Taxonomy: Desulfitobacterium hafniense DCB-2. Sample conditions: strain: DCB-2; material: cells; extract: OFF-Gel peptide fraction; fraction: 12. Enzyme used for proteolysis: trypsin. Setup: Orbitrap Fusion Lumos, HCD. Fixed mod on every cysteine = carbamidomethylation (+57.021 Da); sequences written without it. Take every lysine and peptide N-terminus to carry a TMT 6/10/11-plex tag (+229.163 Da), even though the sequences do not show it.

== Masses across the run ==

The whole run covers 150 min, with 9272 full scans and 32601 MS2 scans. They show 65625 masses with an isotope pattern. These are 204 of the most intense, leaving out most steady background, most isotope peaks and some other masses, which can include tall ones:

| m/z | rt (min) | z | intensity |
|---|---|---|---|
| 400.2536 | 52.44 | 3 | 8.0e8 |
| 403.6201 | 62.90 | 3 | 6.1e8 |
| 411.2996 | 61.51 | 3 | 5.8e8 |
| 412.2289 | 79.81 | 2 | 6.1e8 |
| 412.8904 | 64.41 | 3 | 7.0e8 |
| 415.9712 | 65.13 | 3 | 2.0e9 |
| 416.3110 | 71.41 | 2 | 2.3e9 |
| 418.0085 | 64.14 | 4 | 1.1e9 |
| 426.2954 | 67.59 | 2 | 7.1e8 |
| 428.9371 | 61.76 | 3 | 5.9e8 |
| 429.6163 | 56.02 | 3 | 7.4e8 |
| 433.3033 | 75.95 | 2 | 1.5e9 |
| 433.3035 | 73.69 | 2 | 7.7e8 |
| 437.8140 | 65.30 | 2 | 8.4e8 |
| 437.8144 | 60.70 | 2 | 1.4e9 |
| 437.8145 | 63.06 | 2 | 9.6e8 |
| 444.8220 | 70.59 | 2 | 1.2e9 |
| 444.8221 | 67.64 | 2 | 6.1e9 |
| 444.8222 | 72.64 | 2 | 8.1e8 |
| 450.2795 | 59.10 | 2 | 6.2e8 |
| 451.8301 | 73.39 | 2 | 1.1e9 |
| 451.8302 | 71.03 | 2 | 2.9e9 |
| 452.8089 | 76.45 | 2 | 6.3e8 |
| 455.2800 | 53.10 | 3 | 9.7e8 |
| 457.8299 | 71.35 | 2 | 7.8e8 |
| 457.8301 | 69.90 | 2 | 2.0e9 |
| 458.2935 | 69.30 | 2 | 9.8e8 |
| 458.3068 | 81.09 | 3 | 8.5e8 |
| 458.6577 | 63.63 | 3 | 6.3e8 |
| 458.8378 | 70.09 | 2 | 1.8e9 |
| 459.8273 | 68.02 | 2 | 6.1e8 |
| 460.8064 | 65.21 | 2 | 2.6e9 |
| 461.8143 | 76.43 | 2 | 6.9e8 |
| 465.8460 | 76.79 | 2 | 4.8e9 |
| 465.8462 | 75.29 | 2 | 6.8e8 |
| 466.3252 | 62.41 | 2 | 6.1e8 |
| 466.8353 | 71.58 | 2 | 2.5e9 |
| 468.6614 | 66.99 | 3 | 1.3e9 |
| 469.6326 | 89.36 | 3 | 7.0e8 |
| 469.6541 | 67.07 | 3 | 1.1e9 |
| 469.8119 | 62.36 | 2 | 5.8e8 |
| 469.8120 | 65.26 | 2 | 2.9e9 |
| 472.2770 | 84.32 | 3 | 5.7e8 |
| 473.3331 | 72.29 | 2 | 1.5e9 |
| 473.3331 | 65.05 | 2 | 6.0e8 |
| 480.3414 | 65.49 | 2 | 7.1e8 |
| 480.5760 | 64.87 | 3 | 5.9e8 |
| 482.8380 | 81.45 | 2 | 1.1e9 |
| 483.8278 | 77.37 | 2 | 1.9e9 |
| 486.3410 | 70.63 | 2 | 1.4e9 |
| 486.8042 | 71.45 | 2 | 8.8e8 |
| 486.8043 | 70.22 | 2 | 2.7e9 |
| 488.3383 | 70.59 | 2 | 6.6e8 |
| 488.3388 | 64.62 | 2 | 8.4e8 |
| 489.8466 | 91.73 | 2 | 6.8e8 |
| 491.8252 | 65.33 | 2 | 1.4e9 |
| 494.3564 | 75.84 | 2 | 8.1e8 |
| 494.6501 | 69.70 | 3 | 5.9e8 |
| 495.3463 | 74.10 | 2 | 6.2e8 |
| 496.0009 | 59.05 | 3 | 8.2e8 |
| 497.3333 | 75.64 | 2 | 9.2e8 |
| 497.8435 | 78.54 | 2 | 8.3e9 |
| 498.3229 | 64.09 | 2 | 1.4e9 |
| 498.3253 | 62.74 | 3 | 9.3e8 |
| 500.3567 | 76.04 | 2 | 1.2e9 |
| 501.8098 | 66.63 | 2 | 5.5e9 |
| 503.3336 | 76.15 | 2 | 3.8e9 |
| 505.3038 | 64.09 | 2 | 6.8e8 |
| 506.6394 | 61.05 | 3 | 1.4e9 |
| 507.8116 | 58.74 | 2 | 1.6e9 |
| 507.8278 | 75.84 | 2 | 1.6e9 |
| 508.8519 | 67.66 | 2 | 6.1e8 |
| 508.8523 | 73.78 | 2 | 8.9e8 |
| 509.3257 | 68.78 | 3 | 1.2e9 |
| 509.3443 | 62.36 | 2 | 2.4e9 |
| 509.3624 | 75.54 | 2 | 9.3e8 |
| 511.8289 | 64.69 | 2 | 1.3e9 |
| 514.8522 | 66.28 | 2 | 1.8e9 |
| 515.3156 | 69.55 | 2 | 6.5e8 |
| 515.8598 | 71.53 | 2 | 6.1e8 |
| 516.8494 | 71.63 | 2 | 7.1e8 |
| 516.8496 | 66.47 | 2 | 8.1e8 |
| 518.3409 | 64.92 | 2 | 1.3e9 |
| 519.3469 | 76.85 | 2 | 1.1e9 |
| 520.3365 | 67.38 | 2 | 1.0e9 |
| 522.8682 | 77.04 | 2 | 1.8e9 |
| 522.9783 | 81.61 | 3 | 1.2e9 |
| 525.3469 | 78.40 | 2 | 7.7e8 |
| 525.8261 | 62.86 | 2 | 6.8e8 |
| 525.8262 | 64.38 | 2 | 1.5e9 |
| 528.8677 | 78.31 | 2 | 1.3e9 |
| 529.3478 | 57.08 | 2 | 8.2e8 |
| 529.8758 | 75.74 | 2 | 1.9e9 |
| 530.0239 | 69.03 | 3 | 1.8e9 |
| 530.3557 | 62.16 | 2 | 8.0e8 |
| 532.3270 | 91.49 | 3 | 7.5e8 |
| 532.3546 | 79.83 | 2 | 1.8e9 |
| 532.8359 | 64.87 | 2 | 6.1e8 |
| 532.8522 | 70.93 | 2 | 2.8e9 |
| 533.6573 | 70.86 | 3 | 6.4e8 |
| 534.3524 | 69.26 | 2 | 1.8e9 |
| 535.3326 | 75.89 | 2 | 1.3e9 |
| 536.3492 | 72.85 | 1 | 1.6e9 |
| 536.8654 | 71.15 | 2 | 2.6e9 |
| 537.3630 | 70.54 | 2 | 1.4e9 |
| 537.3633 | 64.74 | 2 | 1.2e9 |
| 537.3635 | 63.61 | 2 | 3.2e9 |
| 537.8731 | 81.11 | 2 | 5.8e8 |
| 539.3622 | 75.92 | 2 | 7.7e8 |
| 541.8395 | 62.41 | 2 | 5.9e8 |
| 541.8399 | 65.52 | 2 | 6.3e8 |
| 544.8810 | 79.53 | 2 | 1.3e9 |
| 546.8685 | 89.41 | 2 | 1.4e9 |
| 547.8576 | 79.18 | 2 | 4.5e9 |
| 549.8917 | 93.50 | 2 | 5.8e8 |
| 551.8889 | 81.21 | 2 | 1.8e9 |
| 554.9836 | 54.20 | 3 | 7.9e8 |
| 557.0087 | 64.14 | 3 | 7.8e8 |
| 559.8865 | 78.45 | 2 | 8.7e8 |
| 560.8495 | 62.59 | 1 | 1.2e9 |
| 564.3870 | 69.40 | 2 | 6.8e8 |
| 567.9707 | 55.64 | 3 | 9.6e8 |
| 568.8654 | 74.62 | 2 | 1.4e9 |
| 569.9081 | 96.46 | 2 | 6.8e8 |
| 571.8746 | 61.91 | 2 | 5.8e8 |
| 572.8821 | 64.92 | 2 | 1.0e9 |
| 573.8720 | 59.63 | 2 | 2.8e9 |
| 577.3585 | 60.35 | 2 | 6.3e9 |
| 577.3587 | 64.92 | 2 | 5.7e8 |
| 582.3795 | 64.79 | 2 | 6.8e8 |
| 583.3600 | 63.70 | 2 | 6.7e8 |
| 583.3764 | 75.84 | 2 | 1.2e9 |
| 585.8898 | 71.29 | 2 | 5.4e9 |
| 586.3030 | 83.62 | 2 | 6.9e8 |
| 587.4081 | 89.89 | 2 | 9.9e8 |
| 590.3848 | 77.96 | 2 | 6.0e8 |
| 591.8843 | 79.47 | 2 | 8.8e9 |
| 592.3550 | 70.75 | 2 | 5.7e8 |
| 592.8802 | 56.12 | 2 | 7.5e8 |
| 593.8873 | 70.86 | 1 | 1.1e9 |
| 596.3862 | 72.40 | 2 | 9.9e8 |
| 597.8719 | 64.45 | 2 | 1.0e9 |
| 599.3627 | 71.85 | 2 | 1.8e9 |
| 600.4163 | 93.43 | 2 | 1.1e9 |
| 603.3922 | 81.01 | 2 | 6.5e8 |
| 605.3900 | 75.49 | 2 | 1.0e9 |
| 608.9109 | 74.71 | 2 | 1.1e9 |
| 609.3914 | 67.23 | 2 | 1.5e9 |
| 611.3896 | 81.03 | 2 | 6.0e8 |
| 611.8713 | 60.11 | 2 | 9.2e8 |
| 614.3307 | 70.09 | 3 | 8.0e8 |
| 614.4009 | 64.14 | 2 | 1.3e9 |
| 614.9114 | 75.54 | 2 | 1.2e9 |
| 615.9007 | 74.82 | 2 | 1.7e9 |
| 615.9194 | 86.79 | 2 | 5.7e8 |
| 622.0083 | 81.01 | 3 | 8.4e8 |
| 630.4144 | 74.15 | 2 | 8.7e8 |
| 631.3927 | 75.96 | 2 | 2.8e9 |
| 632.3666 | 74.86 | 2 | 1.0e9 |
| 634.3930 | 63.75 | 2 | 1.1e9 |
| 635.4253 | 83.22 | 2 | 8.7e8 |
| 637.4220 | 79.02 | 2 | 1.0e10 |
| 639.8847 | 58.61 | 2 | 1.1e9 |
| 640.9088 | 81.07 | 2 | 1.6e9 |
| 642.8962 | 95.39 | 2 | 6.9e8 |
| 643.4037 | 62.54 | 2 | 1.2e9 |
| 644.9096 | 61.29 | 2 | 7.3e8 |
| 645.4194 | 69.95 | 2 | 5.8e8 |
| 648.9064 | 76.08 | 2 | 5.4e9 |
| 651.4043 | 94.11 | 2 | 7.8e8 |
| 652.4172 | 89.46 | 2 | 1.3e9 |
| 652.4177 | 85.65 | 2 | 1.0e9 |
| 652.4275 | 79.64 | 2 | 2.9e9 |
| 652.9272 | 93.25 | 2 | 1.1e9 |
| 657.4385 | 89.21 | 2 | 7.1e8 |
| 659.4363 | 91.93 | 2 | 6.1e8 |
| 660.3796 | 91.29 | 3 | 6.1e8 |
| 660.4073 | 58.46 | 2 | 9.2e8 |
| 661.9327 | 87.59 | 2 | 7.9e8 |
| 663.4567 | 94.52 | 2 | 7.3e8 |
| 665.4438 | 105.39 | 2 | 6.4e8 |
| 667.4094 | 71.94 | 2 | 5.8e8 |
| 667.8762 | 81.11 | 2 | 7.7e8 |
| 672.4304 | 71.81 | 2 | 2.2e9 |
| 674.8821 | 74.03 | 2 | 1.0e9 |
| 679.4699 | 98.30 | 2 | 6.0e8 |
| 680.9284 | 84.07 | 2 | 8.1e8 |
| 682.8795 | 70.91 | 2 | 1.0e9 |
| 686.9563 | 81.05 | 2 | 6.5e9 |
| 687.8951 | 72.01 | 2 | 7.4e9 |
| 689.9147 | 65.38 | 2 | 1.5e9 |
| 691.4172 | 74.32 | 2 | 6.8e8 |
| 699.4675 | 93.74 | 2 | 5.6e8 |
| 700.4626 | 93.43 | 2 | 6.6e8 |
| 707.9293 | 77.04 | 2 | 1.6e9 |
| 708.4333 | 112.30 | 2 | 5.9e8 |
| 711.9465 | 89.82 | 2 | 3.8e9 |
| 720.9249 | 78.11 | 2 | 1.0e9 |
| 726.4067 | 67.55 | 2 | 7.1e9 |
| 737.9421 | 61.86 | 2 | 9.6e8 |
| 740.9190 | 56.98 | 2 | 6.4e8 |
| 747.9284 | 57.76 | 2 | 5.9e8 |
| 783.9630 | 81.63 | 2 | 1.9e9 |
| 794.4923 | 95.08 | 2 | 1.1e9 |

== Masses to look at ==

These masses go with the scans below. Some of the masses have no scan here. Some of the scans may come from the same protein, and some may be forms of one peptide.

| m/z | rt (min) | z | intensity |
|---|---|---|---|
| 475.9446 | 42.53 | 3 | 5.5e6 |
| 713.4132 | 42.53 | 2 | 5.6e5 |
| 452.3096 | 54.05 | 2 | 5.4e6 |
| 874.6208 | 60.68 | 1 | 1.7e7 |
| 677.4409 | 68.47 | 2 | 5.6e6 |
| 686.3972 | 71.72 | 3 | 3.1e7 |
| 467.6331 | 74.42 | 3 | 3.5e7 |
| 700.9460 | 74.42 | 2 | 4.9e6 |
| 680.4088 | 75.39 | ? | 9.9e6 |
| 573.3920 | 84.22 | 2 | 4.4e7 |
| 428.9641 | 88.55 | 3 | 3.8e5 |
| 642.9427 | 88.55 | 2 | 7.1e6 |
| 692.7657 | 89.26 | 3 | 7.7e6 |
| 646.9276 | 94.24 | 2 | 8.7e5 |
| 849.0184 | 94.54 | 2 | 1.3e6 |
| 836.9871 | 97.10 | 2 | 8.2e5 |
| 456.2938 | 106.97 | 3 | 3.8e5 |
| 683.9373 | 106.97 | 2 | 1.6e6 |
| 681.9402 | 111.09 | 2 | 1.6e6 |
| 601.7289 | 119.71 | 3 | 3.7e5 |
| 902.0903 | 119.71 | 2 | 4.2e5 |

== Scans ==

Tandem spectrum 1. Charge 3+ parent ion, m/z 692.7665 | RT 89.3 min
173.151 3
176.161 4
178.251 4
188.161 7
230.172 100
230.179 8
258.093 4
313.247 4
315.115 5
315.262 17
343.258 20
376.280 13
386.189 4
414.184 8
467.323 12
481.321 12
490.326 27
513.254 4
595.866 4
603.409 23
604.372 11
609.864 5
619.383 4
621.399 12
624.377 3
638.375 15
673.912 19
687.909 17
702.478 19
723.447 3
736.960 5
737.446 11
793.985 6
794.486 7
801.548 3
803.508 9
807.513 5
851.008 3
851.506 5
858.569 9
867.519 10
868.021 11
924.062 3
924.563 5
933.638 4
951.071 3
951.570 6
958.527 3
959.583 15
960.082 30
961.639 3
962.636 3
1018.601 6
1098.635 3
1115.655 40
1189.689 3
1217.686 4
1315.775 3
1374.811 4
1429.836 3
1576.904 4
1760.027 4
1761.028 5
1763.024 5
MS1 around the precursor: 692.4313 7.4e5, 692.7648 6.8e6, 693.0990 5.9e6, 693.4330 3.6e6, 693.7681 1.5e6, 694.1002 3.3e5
Ranked matches:
1) IFNKPCGVVLNK 0.99
Protein: 4Fe-4S ferredoxin iron-sulfur binding domain protein (Dhaf_1983, B8FRA8)
Labelled peaks:
230.172 intact tag
258.093 PC internal
315.115 PCG internal
315.262 a1
343.258 b1
376.280 y1
414.184 PCGV internal
481.321 b4 2+
490.326 b2
513.254 PCGVV internal
603.409 y3
604.372 b3
609.864 b6 2+
619.383 FNK internal
638.375 b7 2+
687.909 b8 2+
702.478 y4
736.960 y9 2+
737.446 b9 2+
793.985 b10 2+
794.486 b10 2+ M+1
801.548 y5
851.008 b11 2+
851.506 b11 2+ M+1
858.569 y6
867.519 y11 2+
868.021 y11 2+ M+1
933.638 a4
961.639 b4
962.636 b4 M+1
1018.601 y7
1098.635 y8-NH3
1115.655 y8
1374.811 b8

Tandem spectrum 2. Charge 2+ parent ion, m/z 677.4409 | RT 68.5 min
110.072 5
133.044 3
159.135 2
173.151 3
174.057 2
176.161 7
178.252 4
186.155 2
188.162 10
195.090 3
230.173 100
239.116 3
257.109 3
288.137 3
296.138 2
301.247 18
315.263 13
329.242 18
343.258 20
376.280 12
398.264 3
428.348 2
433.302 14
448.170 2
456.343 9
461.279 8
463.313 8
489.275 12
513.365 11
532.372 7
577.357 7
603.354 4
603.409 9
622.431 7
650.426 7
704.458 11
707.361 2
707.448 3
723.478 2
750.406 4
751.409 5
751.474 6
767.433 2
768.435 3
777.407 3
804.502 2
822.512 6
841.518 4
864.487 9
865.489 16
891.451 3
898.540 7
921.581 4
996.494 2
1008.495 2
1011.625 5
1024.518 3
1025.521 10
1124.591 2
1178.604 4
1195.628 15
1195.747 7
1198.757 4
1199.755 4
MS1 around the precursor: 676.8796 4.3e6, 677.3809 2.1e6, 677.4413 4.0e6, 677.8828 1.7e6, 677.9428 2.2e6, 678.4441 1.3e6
Ranked matches:
1) IHLTQVGK 0.35
2) ILHTQVGK 0.15
Protein: Transcriptional regulator, LysR family (Dhaf_0858, B8FX35), if the peptide is right
Labelled peaks (first sequence):
110.072 Imm-H
230.173 intact tag
315.263 a1
343.258 b1
376.280 y1
433.302 y2
532.372 y3
804.502 b5-H2O
822.512 b5
921.581 b6
1011.625 y7

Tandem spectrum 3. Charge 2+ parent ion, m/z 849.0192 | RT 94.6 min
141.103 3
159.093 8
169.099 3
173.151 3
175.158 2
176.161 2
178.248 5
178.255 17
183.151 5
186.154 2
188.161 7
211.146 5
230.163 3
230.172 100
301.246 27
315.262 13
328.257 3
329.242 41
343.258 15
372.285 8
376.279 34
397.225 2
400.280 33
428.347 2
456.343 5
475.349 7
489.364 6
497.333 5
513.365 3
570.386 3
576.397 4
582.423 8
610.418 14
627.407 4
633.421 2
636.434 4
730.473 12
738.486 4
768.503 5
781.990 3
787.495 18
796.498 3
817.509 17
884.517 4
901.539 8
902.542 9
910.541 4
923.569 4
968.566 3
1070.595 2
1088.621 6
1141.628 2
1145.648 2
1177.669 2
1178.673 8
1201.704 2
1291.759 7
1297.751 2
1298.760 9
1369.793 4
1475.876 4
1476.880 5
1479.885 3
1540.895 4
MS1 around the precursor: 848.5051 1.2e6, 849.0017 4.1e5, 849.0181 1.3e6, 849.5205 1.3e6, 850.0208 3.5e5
Ranked matches:
1) VAPLWNGPGTVK 0.99
Protein: Baseplate J family protein (Dhaf_4812, B8FZ55)
Labelled peaks:
141.103 AP-CO internal
159.093 Imm-W
169.099 AP internal
183.151 PL-CO internal
211.146 PL internal
230.172 intact tag
301.246 a1
329.242 b1
372.285 a2
376.279 y1
397.225 PLW internal
400.280 b2
475.349 y2
497.333 b3
576.397 y3
582.423 a4
610.418 b4
633.421 y4
730.473 y5
768.503 a5
787.495 y6
796.498 b5
884.517 y7-NH3
901.539 y7
910.541 b6
1070.595 y8-NH3
1297.751 y10

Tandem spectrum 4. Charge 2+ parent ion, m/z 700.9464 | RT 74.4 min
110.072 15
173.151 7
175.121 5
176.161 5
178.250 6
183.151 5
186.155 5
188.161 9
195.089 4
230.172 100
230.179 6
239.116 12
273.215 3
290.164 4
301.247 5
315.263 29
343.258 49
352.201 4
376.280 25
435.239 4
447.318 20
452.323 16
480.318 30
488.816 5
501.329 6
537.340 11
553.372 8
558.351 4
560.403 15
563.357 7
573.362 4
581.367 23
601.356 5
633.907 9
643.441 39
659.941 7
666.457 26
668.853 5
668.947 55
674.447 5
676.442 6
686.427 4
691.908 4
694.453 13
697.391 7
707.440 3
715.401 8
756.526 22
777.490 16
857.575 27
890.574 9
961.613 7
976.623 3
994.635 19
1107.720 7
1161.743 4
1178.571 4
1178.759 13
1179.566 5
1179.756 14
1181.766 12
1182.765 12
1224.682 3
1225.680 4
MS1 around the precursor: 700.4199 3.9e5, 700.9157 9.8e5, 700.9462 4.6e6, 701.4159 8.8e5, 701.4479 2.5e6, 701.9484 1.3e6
Ranked matches:
1) LHTIM[Oxidation]LAK 0.99
Protein: YicC family protein (Dhaf_3896, B8FSC4)
Labelled peaks:
110.072 Imm-H
230.172 intact tag
315.263 a1
343.258 b1
352.201 HTI internal
376.280 y1
447.318 y2
452.323 a2
480.318 b2
553.372 a3
560.403 y3
563.357 b3-H2O
581.367 b3
643.441 y4-CH4SO
666.457 a4
668.947 precursor-CH4SO 2+
676.442 b4-H2O
694.453 b4
707.440 y4
756.526 y5-CH4SO
777.490 b5-CH4SO
857.575 y6-CH4SO
890.574 b6-CH4SO
961.613 b7-CH4SO
994.635 y7-CH4SO

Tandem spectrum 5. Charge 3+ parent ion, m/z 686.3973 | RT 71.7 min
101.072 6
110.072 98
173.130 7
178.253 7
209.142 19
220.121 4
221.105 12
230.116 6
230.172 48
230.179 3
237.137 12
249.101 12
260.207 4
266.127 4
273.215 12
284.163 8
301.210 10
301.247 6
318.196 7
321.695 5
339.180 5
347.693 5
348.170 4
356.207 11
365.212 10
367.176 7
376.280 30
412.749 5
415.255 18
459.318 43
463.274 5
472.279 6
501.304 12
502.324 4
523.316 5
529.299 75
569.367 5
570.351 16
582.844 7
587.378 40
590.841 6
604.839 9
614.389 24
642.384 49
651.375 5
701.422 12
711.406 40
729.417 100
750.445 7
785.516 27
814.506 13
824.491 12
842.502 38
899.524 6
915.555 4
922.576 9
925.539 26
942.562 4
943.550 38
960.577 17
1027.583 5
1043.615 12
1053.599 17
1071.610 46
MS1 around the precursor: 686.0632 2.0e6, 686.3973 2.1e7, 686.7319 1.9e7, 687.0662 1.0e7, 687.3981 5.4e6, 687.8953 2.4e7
Ranked matches:
1) ANNLSITQHVVQM[Oxidation]K 0.99
Protein: YicC family protein (Dhaf_3896, B8FSC4)
Labelled peaks:
101.072 Imm-Q
110.072 Imm-H
209.142 HV-CO internal
230.116 TQ internal
230.172 intact tag
237.137 HV internal
266.127 QH internal
273.215 a1
301.210 b1
367.176 TQH internal
376.280 y1
415.255 b2
459.318 y2-CH4SO
501.304 a3
523.316 y2
529.299 b3
587.378 y3-CH4SO
604.839 b9 2+
614.389 a4
642.384 b4
651.375 y3
701.422 a5
711.406 b5-H2O
729.417 b5
750.445 y4
785.516 y5-CH4SO
814.506 a6
824.491 b6-H2O
842.502 b6
915.555 a7
922.576 y6-CH4SO
925.539 b7-H2O
943.550 b7
1043.615 a8
1053.599 b8-H2O
1071.610 b8

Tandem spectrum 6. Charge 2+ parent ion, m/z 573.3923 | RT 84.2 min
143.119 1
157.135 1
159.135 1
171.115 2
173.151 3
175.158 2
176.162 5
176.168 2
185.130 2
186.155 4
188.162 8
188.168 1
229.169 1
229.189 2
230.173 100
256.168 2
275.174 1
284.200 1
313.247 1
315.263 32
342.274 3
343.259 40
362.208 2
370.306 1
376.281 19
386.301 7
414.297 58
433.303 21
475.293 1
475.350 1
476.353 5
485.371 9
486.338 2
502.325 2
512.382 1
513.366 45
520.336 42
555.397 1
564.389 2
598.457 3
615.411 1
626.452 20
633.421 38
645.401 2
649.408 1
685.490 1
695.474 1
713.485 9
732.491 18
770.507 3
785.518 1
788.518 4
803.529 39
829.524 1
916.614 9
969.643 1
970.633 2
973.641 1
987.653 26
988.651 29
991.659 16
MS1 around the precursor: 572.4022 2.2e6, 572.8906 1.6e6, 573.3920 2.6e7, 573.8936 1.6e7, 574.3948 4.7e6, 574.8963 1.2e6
Ranked matches:
1) IAVLSGK 0.99
Protein: 4Fe-4S ferredoxin iron-sulfur binding domain protein (Dhaf_1983, B8FRA8)
Labelled peaks:
143.119 AV-CO internal
171.115 AV internal
230.173 intact tag
284.200 AVL internal
315.263 a1
343.259 b1
376.281 y1
386.301 a2
414.297 b2
433.303 y2
485.371 a3
502.325 y3-H2O
513.366 b3
520.336 y3
564.389 precursor-H2O 2+
598.457 a4
615.411 y4-H2O
626.452 b4
633.421 y4
685.490 a5
695.474 b5-H2O
713.485 b5
732.491 y5
770.507 b6
785.518 y6-H2O
803.529 y6

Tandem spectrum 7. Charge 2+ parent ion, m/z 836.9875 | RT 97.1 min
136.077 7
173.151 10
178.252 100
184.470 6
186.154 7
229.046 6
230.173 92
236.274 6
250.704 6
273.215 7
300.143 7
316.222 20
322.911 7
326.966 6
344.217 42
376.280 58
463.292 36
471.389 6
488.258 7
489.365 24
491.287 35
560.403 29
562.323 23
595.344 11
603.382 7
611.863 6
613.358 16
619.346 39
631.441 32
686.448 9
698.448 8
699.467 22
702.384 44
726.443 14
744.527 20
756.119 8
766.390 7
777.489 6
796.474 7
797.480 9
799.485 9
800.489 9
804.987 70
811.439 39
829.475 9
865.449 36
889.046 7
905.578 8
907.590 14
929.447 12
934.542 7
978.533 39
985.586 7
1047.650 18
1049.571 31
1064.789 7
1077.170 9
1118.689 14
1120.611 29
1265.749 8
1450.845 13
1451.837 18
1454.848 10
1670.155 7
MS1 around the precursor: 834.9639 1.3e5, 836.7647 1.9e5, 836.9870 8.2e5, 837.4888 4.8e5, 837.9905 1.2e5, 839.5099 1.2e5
Ranked matches:
1) NFAGM[Oxidation]YIAAIK 0.99
Protein: Adenylate cyclase (Dhaf_2542, B8FUF5)
Labelled peaks:
136.077 Imm-Y
230.173 intact tag
316.222 a1
344.217 b1
376.280 y1
463.292 a2
489.365 y2
491.287 b2
560.403 y3
562.323 b3
619.346 b4
631.441 y4
702.384 b5-CH4SO
744.527 y5
766.390 b5
804.987 precursor-CH4SO 2+
865.449 b6-CH4SO
907.590 y6
929.447 b6
978.533 b7-CH4SO
1047.650 y8-CH4SO
1049.571 b8-CH4SO
1118.689 y9-CH4SO
1120.611 b9-CH4SO

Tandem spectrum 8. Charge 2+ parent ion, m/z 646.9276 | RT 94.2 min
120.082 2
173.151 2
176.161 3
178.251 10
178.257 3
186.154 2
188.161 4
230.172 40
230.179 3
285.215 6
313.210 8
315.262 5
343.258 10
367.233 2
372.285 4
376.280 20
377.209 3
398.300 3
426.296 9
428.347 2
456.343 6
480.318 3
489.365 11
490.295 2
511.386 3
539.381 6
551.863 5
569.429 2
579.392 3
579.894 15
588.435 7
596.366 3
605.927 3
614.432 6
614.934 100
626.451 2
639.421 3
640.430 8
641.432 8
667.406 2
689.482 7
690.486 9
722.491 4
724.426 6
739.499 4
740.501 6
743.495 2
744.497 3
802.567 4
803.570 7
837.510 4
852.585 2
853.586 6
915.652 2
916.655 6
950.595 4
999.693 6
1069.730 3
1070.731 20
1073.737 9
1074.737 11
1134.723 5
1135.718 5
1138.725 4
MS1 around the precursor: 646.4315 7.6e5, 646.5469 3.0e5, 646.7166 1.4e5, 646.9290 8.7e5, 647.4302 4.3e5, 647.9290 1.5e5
Ranked matches:
1) LLLGAGYK 0.90
Protein: Teichoic acid D-alanyltransferase (Dhaf_0166, B8FZF1)
Labelled peaks:
230.172 intact tag
315.262 a1
343.258 b1
376.280 y1
428.347 a2
456.343 b2
569.429 b3
596.366 y3
626.451 b4
667.406 y4
724.426 y5
837.510 y6
950.595 y7
Looks chimeric with: M[Oxidation]LLTVIK/2 at m/z 646.43, with y2 489.365, b2 490.295, y3 588.435, y4 689.482, y5 802.567, y6 915.652

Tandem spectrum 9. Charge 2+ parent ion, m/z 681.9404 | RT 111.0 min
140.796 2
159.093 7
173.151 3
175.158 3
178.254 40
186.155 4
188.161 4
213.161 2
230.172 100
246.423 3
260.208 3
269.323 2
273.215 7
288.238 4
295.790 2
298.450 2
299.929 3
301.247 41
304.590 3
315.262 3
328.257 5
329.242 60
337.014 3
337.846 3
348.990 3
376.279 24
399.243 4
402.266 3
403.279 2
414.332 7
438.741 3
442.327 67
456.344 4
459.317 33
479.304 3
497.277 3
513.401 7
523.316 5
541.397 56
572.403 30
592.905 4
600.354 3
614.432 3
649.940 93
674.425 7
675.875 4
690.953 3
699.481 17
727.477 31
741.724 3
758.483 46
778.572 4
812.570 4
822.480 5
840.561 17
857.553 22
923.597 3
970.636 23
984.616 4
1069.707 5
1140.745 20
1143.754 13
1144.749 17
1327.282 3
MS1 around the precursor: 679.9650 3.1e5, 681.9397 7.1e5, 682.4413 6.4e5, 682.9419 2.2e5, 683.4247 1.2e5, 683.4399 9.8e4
Ranked matches:
1) VLVWLM[Oxidation]K 0.99
Protein: HAD superfamily (Subfamily IIIA) phosphatase, TIGR01668 (Dhaf_3538, B8FQ95)
Labelled peaks:
159.093 Imm-W
230.172 intact tag
301.247 a1
329.242 b1
376.279 y1
399.243 LVW internal
414.332 a2
442.327 b2
459.317 y2-CH4SO
513.401 a3
523.316 y2
541.397 b3
572.403 y3-CH4SO
649.940 precursor-CH4SO 2+
699.481 a4
727.477 b4
758.483 y4-CH4SO
812.570 a5
822.480 y4
840.561 b5
857.553 y5-CH4SO
923.597 b6-CH4SO
970.636 y6-CH4SO

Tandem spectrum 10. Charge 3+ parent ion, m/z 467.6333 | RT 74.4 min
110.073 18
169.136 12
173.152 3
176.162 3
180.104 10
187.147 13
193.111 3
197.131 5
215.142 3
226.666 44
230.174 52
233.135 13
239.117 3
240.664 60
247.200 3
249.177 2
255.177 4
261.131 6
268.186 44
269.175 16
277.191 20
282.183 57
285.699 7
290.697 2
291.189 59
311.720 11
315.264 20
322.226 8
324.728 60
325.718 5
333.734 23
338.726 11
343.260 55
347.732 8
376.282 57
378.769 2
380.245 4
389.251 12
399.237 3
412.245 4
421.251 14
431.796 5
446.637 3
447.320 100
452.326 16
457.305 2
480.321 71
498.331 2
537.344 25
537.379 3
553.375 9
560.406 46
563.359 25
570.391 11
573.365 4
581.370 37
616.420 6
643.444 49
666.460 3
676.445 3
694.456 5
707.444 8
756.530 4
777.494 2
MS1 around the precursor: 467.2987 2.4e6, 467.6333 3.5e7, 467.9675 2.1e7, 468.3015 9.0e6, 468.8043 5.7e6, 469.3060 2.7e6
Same neutral mass as scan 4, in a different charge state and at about the same time. Shared peaks include that scan's b1, b2, b3, b4, y1, y2, y3 and y4.
Ranked matches:
1) LHTIM[Oxidation]LAK 0.99
Protein: YicC family protein (Dhaf_3896, B8FSC4)
Labelled peaks:
110.073 Imm-H
187.147 TI-CO internal
197.131 TI-H2O internal
215.142 TI internal
230.174 intact tag
233.135 IM[Oxidation]-CO internal
239.117 HT internal
240.664 b2 2+
261.131 IM[Oxidation] internal
282.183 b3-H2O 2+
291.189 b3 2+
315.264 a1
338.726 b4-H2O 2+
343.260 b1
347.732 b4 2+
376.282 y1
412.245 b5-H2O 2+
421.251 b5 2+
447.320 y2
452.326 a2
480.321 b2
553.375 a3
560.406 y3
563.359 b3-H2O
581.370 b3
643.444 y4-CH4SO
666.460 a4
676.445 b4-H2O
694.456 b4
707.444 y4
756.530 y5-CH4SO
777.494 b5-CH4SO

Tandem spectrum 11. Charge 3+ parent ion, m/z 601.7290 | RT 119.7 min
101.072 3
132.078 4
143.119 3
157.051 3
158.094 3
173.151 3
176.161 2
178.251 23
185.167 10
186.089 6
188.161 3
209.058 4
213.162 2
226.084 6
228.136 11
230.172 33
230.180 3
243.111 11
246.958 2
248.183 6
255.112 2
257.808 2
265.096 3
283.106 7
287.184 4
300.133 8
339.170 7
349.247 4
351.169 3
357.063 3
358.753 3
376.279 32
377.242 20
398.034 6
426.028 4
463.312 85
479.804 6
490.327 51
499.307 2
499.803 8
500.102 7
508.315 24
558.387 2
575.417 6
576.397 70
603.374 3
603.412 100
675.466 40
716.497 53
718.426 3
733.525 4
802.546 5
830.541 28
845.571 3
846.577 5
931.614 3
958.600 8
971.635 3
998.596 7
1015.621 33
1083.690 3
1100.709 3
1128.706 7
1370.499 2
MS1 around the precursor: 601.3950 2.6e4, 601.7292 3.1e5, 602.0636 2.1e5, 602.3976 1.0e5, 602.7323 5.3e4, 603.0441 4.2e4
Ranked matches:
1) FLILNQGLVLSK 0.99
Protein: Stage 0 sporulation protein A homolog (Dhaf_1005, B8FYH8)
Labelled peaks:
101.072 Imm-Q
158.094 QG-CO internal
185.167 LV-CO internal
186.089 QG internal
213.162 LV internal
228.136 LN internal
230.172 intact tag
243.111 NQ internal
300.133 NQG internal
349.247 a1
376.279 y1
377.242 b1
463.312 y2
490.327 b2
558.387 y3-H2O
575.417 a3
576.397 y3
603.412 b3
675.466 y4
716.497 b4
802.546 a5
830.541 b5
845.571 y6
958.600 b6
998.596 b7-NH3
1015.621 b7
1100.709 a8
1128.706 b8

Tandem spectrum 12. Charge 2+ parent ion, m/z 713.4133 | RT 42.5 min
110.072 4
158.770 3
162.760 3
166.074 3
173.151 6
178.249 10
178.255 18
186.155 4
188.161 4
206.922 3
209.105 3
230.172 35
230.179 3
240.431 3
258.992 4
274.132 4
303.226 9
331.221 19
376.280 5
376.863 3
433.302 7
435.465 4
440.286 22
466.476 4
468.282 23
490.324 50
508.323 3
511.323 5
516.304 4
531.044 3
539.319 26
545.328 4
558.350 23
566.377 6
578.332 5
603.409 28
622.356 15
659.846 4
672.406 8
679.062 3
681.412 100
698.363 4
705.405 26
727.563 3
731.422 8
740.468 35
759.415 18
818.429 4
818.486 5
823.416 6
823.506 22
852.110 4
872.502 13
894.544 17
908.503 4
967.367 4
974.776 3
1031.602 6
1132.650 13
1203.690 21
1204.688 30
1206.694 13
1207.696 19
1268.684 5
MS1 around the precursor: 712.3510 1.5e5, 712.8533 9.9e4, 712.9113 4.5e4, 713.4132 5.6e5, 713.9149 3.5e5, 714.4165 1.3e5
Ranked matches:
1) THAM[Oxidation]HIGGK 0.99
Protein: UPF0173 metal-dependent hydrolase DSY1309 (DSY1309, Q24XZ4)
Labelled peaks:
110.072 Imm-H
230.172 intact tag
303.226 a1
331.221 b1
376.280 y1
433.302 y2
440.286 a2
468.282 b2
490.324 y3
511.323 a3
539.319 b3
603.409 y4
622.356 b4-CH4SO
681.412 precursor-CH4SO 2+
740.468 y5
759.415 b5-CH4SO
823.416 b5
823.506 y6-CH4SO
872.502 b6-CH4SO
894.544 y7-CH4SO
1031.602 y8-CH4SO

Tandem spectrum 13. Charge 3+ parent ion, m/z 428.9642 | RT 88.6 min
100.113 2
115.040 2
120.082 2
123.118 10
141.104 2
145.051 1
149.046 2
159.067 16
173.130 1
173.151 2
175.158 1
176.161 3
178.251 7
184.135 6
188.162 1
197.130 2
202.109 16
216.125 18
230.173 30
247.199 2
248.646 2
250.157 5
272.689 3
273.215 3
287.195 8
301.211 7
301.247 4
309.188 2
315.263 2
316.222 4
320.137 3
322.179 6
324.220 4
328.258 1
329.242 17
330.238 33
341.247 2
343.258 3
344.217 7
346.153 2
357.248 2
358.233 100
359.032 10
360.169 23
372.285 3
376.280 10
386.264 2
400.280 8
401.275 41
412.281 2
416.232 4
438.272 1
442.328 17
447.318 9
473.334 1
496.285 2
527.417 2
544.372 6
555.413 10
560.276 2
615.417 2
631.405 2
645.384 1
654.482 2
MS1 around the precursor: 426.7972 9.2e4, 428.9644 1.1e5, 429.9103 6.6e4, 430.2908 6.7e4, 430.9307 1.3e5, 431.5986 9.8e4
Ranked matches:
1) VLIVSPAK 0.99
Protein: Baseplate J family protein (Dhaf_4812, B8FZ55)
Labelled peaks:
230.173 intact tag
272.689 y3 2+
301.247 a1
329.242 b1
376.280 y1
442.328 b2
447.318 y2
527.417 a3
544.372 y3
555.413 b3
631.405 y4
654.482 b4

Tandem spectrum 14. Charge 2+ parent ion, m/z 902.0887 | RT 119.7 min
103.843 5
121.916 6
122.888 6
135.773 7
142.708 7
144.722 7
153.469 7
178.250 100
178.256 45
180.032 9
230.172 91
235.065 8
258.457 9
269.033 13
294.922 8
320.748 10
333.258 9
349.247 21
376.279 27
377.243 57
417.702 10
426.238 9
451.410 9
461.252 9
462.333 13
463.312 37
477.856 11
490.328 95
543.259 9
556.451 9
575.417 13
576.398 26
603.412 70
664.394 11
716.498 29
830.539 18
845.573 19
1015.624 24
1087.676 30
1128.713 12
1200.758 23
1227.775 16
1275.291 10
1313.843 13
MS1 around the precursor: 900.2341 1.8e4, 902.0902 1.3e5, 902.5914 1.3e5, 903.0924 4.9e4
The same neutral mass as scan 11, at another charge and at about the same time. The peaks in common include that scan's b4, b5, b7, b8, y1, y2, y3 and y6.
Ranked matches:
1) FLILNQGLVLSK 0.99
Protein: Stage 0 sporulation protein A homolog (Dhaf_1005, B8FYH8)
Labelled peaks:
230.172 intact tag
349.247 a1
376.279 y1
377.243 b1
462.333 a2
463.312 y2
490.328 b2
575.417 a3
576.398 y3
603.412 b3
716.498 b4
830.539 b5
845.573 y6
1015.624 b7
1087.676 y8
1128.713 b8
1200.758 y9
1227.775 b9
1313.843 y10

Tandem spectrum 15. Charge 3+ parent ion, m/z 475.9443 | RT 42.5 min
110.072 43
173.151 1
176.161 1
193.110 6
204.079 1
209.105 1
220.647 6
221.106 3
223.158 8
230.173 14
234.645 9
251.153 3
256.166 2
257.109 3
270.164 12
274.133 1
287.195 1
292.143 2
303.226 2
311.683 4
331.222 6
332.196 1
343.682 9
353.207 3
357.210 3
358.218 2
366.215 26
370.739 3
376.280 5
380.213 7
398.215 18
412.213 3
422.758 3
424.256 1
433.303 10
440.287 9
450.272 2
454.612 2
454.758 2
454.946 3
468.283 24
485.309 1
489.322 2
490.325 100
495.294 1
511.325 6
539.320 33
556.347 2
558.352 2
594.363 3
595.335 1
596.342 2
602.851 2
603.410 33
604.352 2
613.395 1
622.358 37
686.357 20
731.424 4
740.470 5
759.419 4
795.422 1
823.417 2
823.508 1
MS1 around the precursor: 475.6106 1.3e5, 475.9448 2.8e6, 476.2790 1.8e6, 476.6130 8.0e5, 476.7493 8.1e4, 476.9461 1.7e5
The same neutral mass as scan 12, at another charge and at about the same time. Shared peaks include that scan's b2, b3, b5, y1, y2, y3, y4 and y5.
Ranked matches:
1) THAM[Oxidation]HIGGK 0.99
Protein: UPF0173 metal-dependent hydrolase DSY1309 (DSY1309, Q24XZ4)
Labelled peaks:
110.072 Imm-H
209.105 HA internal
223.158 HI-CO internal
230.173 intact tag
234.645 b2 2+
251.153 HI internal
270.164 b3 2+
303.226 a1
331.222 b1
343.682 b4 2+
370.739 y5 2+
376.280 y1
412.213 b5 2+
433.303 y2
440.287 a2
450.272 b2-H2O
454.612 precursor-CH4SO 3+
454.946 precursor-CH4SO 3+ M+1
468.283 b2
490.325 y3
511.325 a3
539.320 b3
603.410 y4
622.358 b4-CH4SO
686.357 b4
740.470 y5
759.419 b5-CH4SO
795.422 a5
823.417 b5
823.508 y6-CH4SO

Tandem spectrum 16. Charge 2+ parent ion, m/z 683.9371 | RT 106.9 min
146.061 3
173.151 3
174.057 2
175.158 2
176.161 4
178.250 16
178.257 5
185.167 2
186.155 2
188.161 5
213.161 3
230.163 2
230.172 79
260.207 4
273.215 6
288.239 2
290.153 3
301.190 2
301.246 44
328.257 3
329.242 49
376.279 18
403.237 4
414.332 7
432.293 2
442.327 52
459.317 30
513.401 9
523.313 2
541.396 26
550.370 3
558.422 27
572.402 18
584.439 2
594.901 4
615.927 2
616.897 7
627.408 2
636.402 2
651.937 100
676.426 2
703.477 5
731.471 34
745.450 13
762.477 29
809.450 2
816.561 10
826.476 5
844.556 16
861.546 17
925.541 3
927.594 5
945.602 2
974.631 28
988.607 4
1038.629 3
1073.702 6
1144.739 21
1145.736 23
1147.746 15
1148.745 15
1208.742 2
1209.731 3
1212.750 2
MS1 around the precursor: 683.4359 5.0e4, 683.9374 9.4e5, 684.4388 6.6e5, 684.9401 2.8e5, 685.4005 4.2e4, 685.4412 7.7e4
Relative to scan 9, the neutral mass is about 3.99 Da heavier. The peaks in common include that scan's b1, b2, b3, y1 and y2. Moved by the same mass: that scan's b4 to 731.471, b5 to 844.556, y4 to 826.476.
Ranked matches:
1) VLVW[Trp->Kynurenin]LM[Oxidation]K 0.90
Protein: HAD superfamily (Subfamily IIIA) phosphatase, TIGR01668 (Dhaf_3538, B8FQ95)
Labelled peaks:
230.172 intact tag
301.246 a1
329.242 b1
376.279 y1
403.237 LVW[Trp->Kynurenin] internal
414.332 a2
442.327 b2
459.317 y2-CH4SO
513.401 a3
523.313 y2
541.396 b3
572.402 y3-CH4SO
636.402 y3
651.937 precursor-CH4SO 2+
703.477 a4
731.471 b4
762.477 y4-CH4SO
809.450 y4-NH3
816.561 a5
826.476 y4
844.556 b5
861.546 y5-CH4SO
925.541 y5
927.594 b6-CH4SO
974.631 y6-CH4SO
1038.629 y6

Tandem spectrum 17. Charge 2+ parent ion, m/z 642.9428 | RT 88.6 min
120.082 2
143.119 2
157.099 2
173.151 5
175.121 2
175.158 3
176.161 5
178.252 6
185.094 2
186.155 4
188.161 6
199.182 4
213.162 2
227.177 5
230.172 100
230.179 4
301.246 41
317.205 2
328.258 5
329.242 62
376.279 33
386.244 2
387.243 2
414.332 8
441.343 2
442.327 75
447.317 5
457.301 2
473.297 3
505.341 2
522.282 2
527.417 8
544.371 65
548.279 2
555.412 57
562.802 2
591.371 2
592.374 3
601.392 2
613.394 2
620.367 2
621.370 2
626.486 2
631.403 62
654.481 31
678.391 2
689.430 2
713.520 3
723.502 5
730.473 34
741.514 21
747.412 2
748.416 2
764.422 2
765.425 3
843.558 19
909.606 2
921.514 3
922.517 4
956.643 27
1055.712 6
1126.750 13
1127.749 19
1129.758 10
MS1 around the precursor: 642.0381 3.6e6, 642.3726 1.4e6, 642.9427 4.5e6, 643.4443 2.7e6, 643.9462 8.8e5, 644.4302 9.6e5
Same neutral mass as scan 13, in a different charge state and at about the same time. Shared peaks include that scan's b1, b2, b3, b4, y1, y2, y3 and y4.
Ranked matches:
1) VLIVSPAK 0.99
Protein: Baseplate J family protein (Dhaf_4812, B8FZ55)
Labelled peaks:
157.099 SP-CO internal
185.094 SP internal
199.182 LI-CO internal
213.162 IV internal
227.177 LI internal
230.172 intact tag
301.246 a1
329.242 b1
376.279 y1
414.332 a2
442.327 b2
447.317 y2
527.417 a3
544.371 y3
555.412 b3
613.394 y4-H2O
626.486 a4
631.403 y4
654.481 b4
713.520 a5
723.502 b5-H2O
730.473 y5
741.514 b5
843.558 y6
909.606 b7
956.643 y7
Looks chimeric with: GSVFGSVGLGSGPSQK/3 at m/z 641.37, with b3 473.297, y3 591.371, b4 620.367, b6 764.422

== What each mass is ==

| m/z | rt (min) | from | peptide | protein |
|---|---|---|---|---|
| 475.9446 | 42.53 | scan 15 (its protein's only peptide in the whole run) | THAM[Oxidation]HIGGK | DSY1309 (rests on one peptide) |
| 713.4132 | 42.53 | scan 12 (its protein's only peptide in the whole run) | THAM[Oxidation]HIGGK | DSY1309 (rests on one peptide) |
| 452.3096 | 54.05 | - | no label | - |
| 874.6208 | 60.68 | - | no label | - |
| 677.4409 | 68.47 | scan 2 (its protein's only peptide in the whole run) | IHLTQVGK (only a guess) | Transcriptional regulator, LysR family (B8FX35), if the peptide is right (rests on one peptide) |
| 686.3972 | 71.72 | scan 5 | ANNLSITQHVVQM[Oxidation]K | YicC family protein (B8FSC4) |
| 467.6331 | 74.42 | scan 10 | LHTIM[Oxidation]LAK | YicC family protein (B8FSC4) |
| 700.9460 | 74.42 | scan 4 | LHTIM[Oxidation]LAK | YicC family protein (B8FSC4) |
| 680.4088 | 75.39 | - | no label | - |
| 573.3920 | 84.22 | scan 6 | IAVLSGK | 4Fe-4S ferredoxin iron-sulfur binding domain protein (B8FRA8) |
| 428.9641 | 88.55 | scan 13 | VLIVSPAK | Baseplate J family protein (B8FZ55) |
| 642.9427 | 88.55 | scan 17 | VLIVSPAK | Baseplate J family protein (B8FZ55) |
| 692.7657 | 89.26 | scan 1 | IFNKPCGVVLNK | 4Fe-4S ferredoxin iron-sulfur binding domain protein (B8FRA8) |
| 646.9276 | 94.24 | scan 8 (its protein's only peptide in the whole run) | LLLGAGYK | Teichoic acid D-alanyltransferase (B8FZF1) (rests on one peptide) |
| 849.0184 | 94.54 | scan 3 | VAPLWNGPGTVK | Baseplate J family protein (B8FZ55) |
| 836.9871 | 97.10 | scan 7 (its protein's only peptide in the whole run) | NFAGM[Oxidation]YIAAIK | Adenylate cyclase (B8FUF5) (rests on one peptide) |
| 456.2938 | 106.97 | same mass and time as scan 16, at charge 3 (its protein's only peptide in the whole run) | VLVW[Trp->Kynurenin]LM[Oxidation]K | HAD superfamily (Subfamily IIIA) phosphatase, TIGR01668 (B8FQ95) (rests on one peptide) |
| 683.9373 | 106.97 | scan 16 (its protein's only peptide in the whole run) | VLVW[Trp->Kynurenin]LM[Oxidation]K | HAD superfamily (Subfamily IIIA) phosphatase, TIGR01668 (B8FQ95) (rests on one peptide) |
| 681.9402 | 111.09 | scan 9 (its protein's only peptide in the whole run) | VLVWLM[Oxidation]K | HAD superfamily (Subfamily IIIA) phosphatase, TIGR01668 (B8FQ95) (rests on one peptide) |
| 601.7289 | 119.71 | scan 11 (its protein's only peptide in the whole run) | FLILNQGLVLSK | Stage 0 sporulation protein A homolog (B8FYH8) (rests on one peptide) |
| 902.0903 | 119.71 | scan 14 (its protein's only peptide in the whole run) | FLILNQGLVLSK | Stage 0 sporulation protein A homolog (B8FYH8) (rests on one peptide) |

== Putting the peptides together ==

- Scans 1 and 6: 2 peptides of 4Fe-4S ferredoxin iron-sulfur binding domain protein (Dhaf_1983, B8FRA8). These scans cover residues 3-9 and 211-222 of its 291 residues.
- Scans 3, 13 and 17: 2 peptides of Baseplate J family protein (Dhaf_4812, B8FZ55). These scans cover residues 207-226 of its 346 residues.
- Scans 4, 5 and 10: 2 peptides of YicC family protein (Dhaf_3896, B8FSC4). These scans cover residues 159-166 and 262-275 of its 289 residues.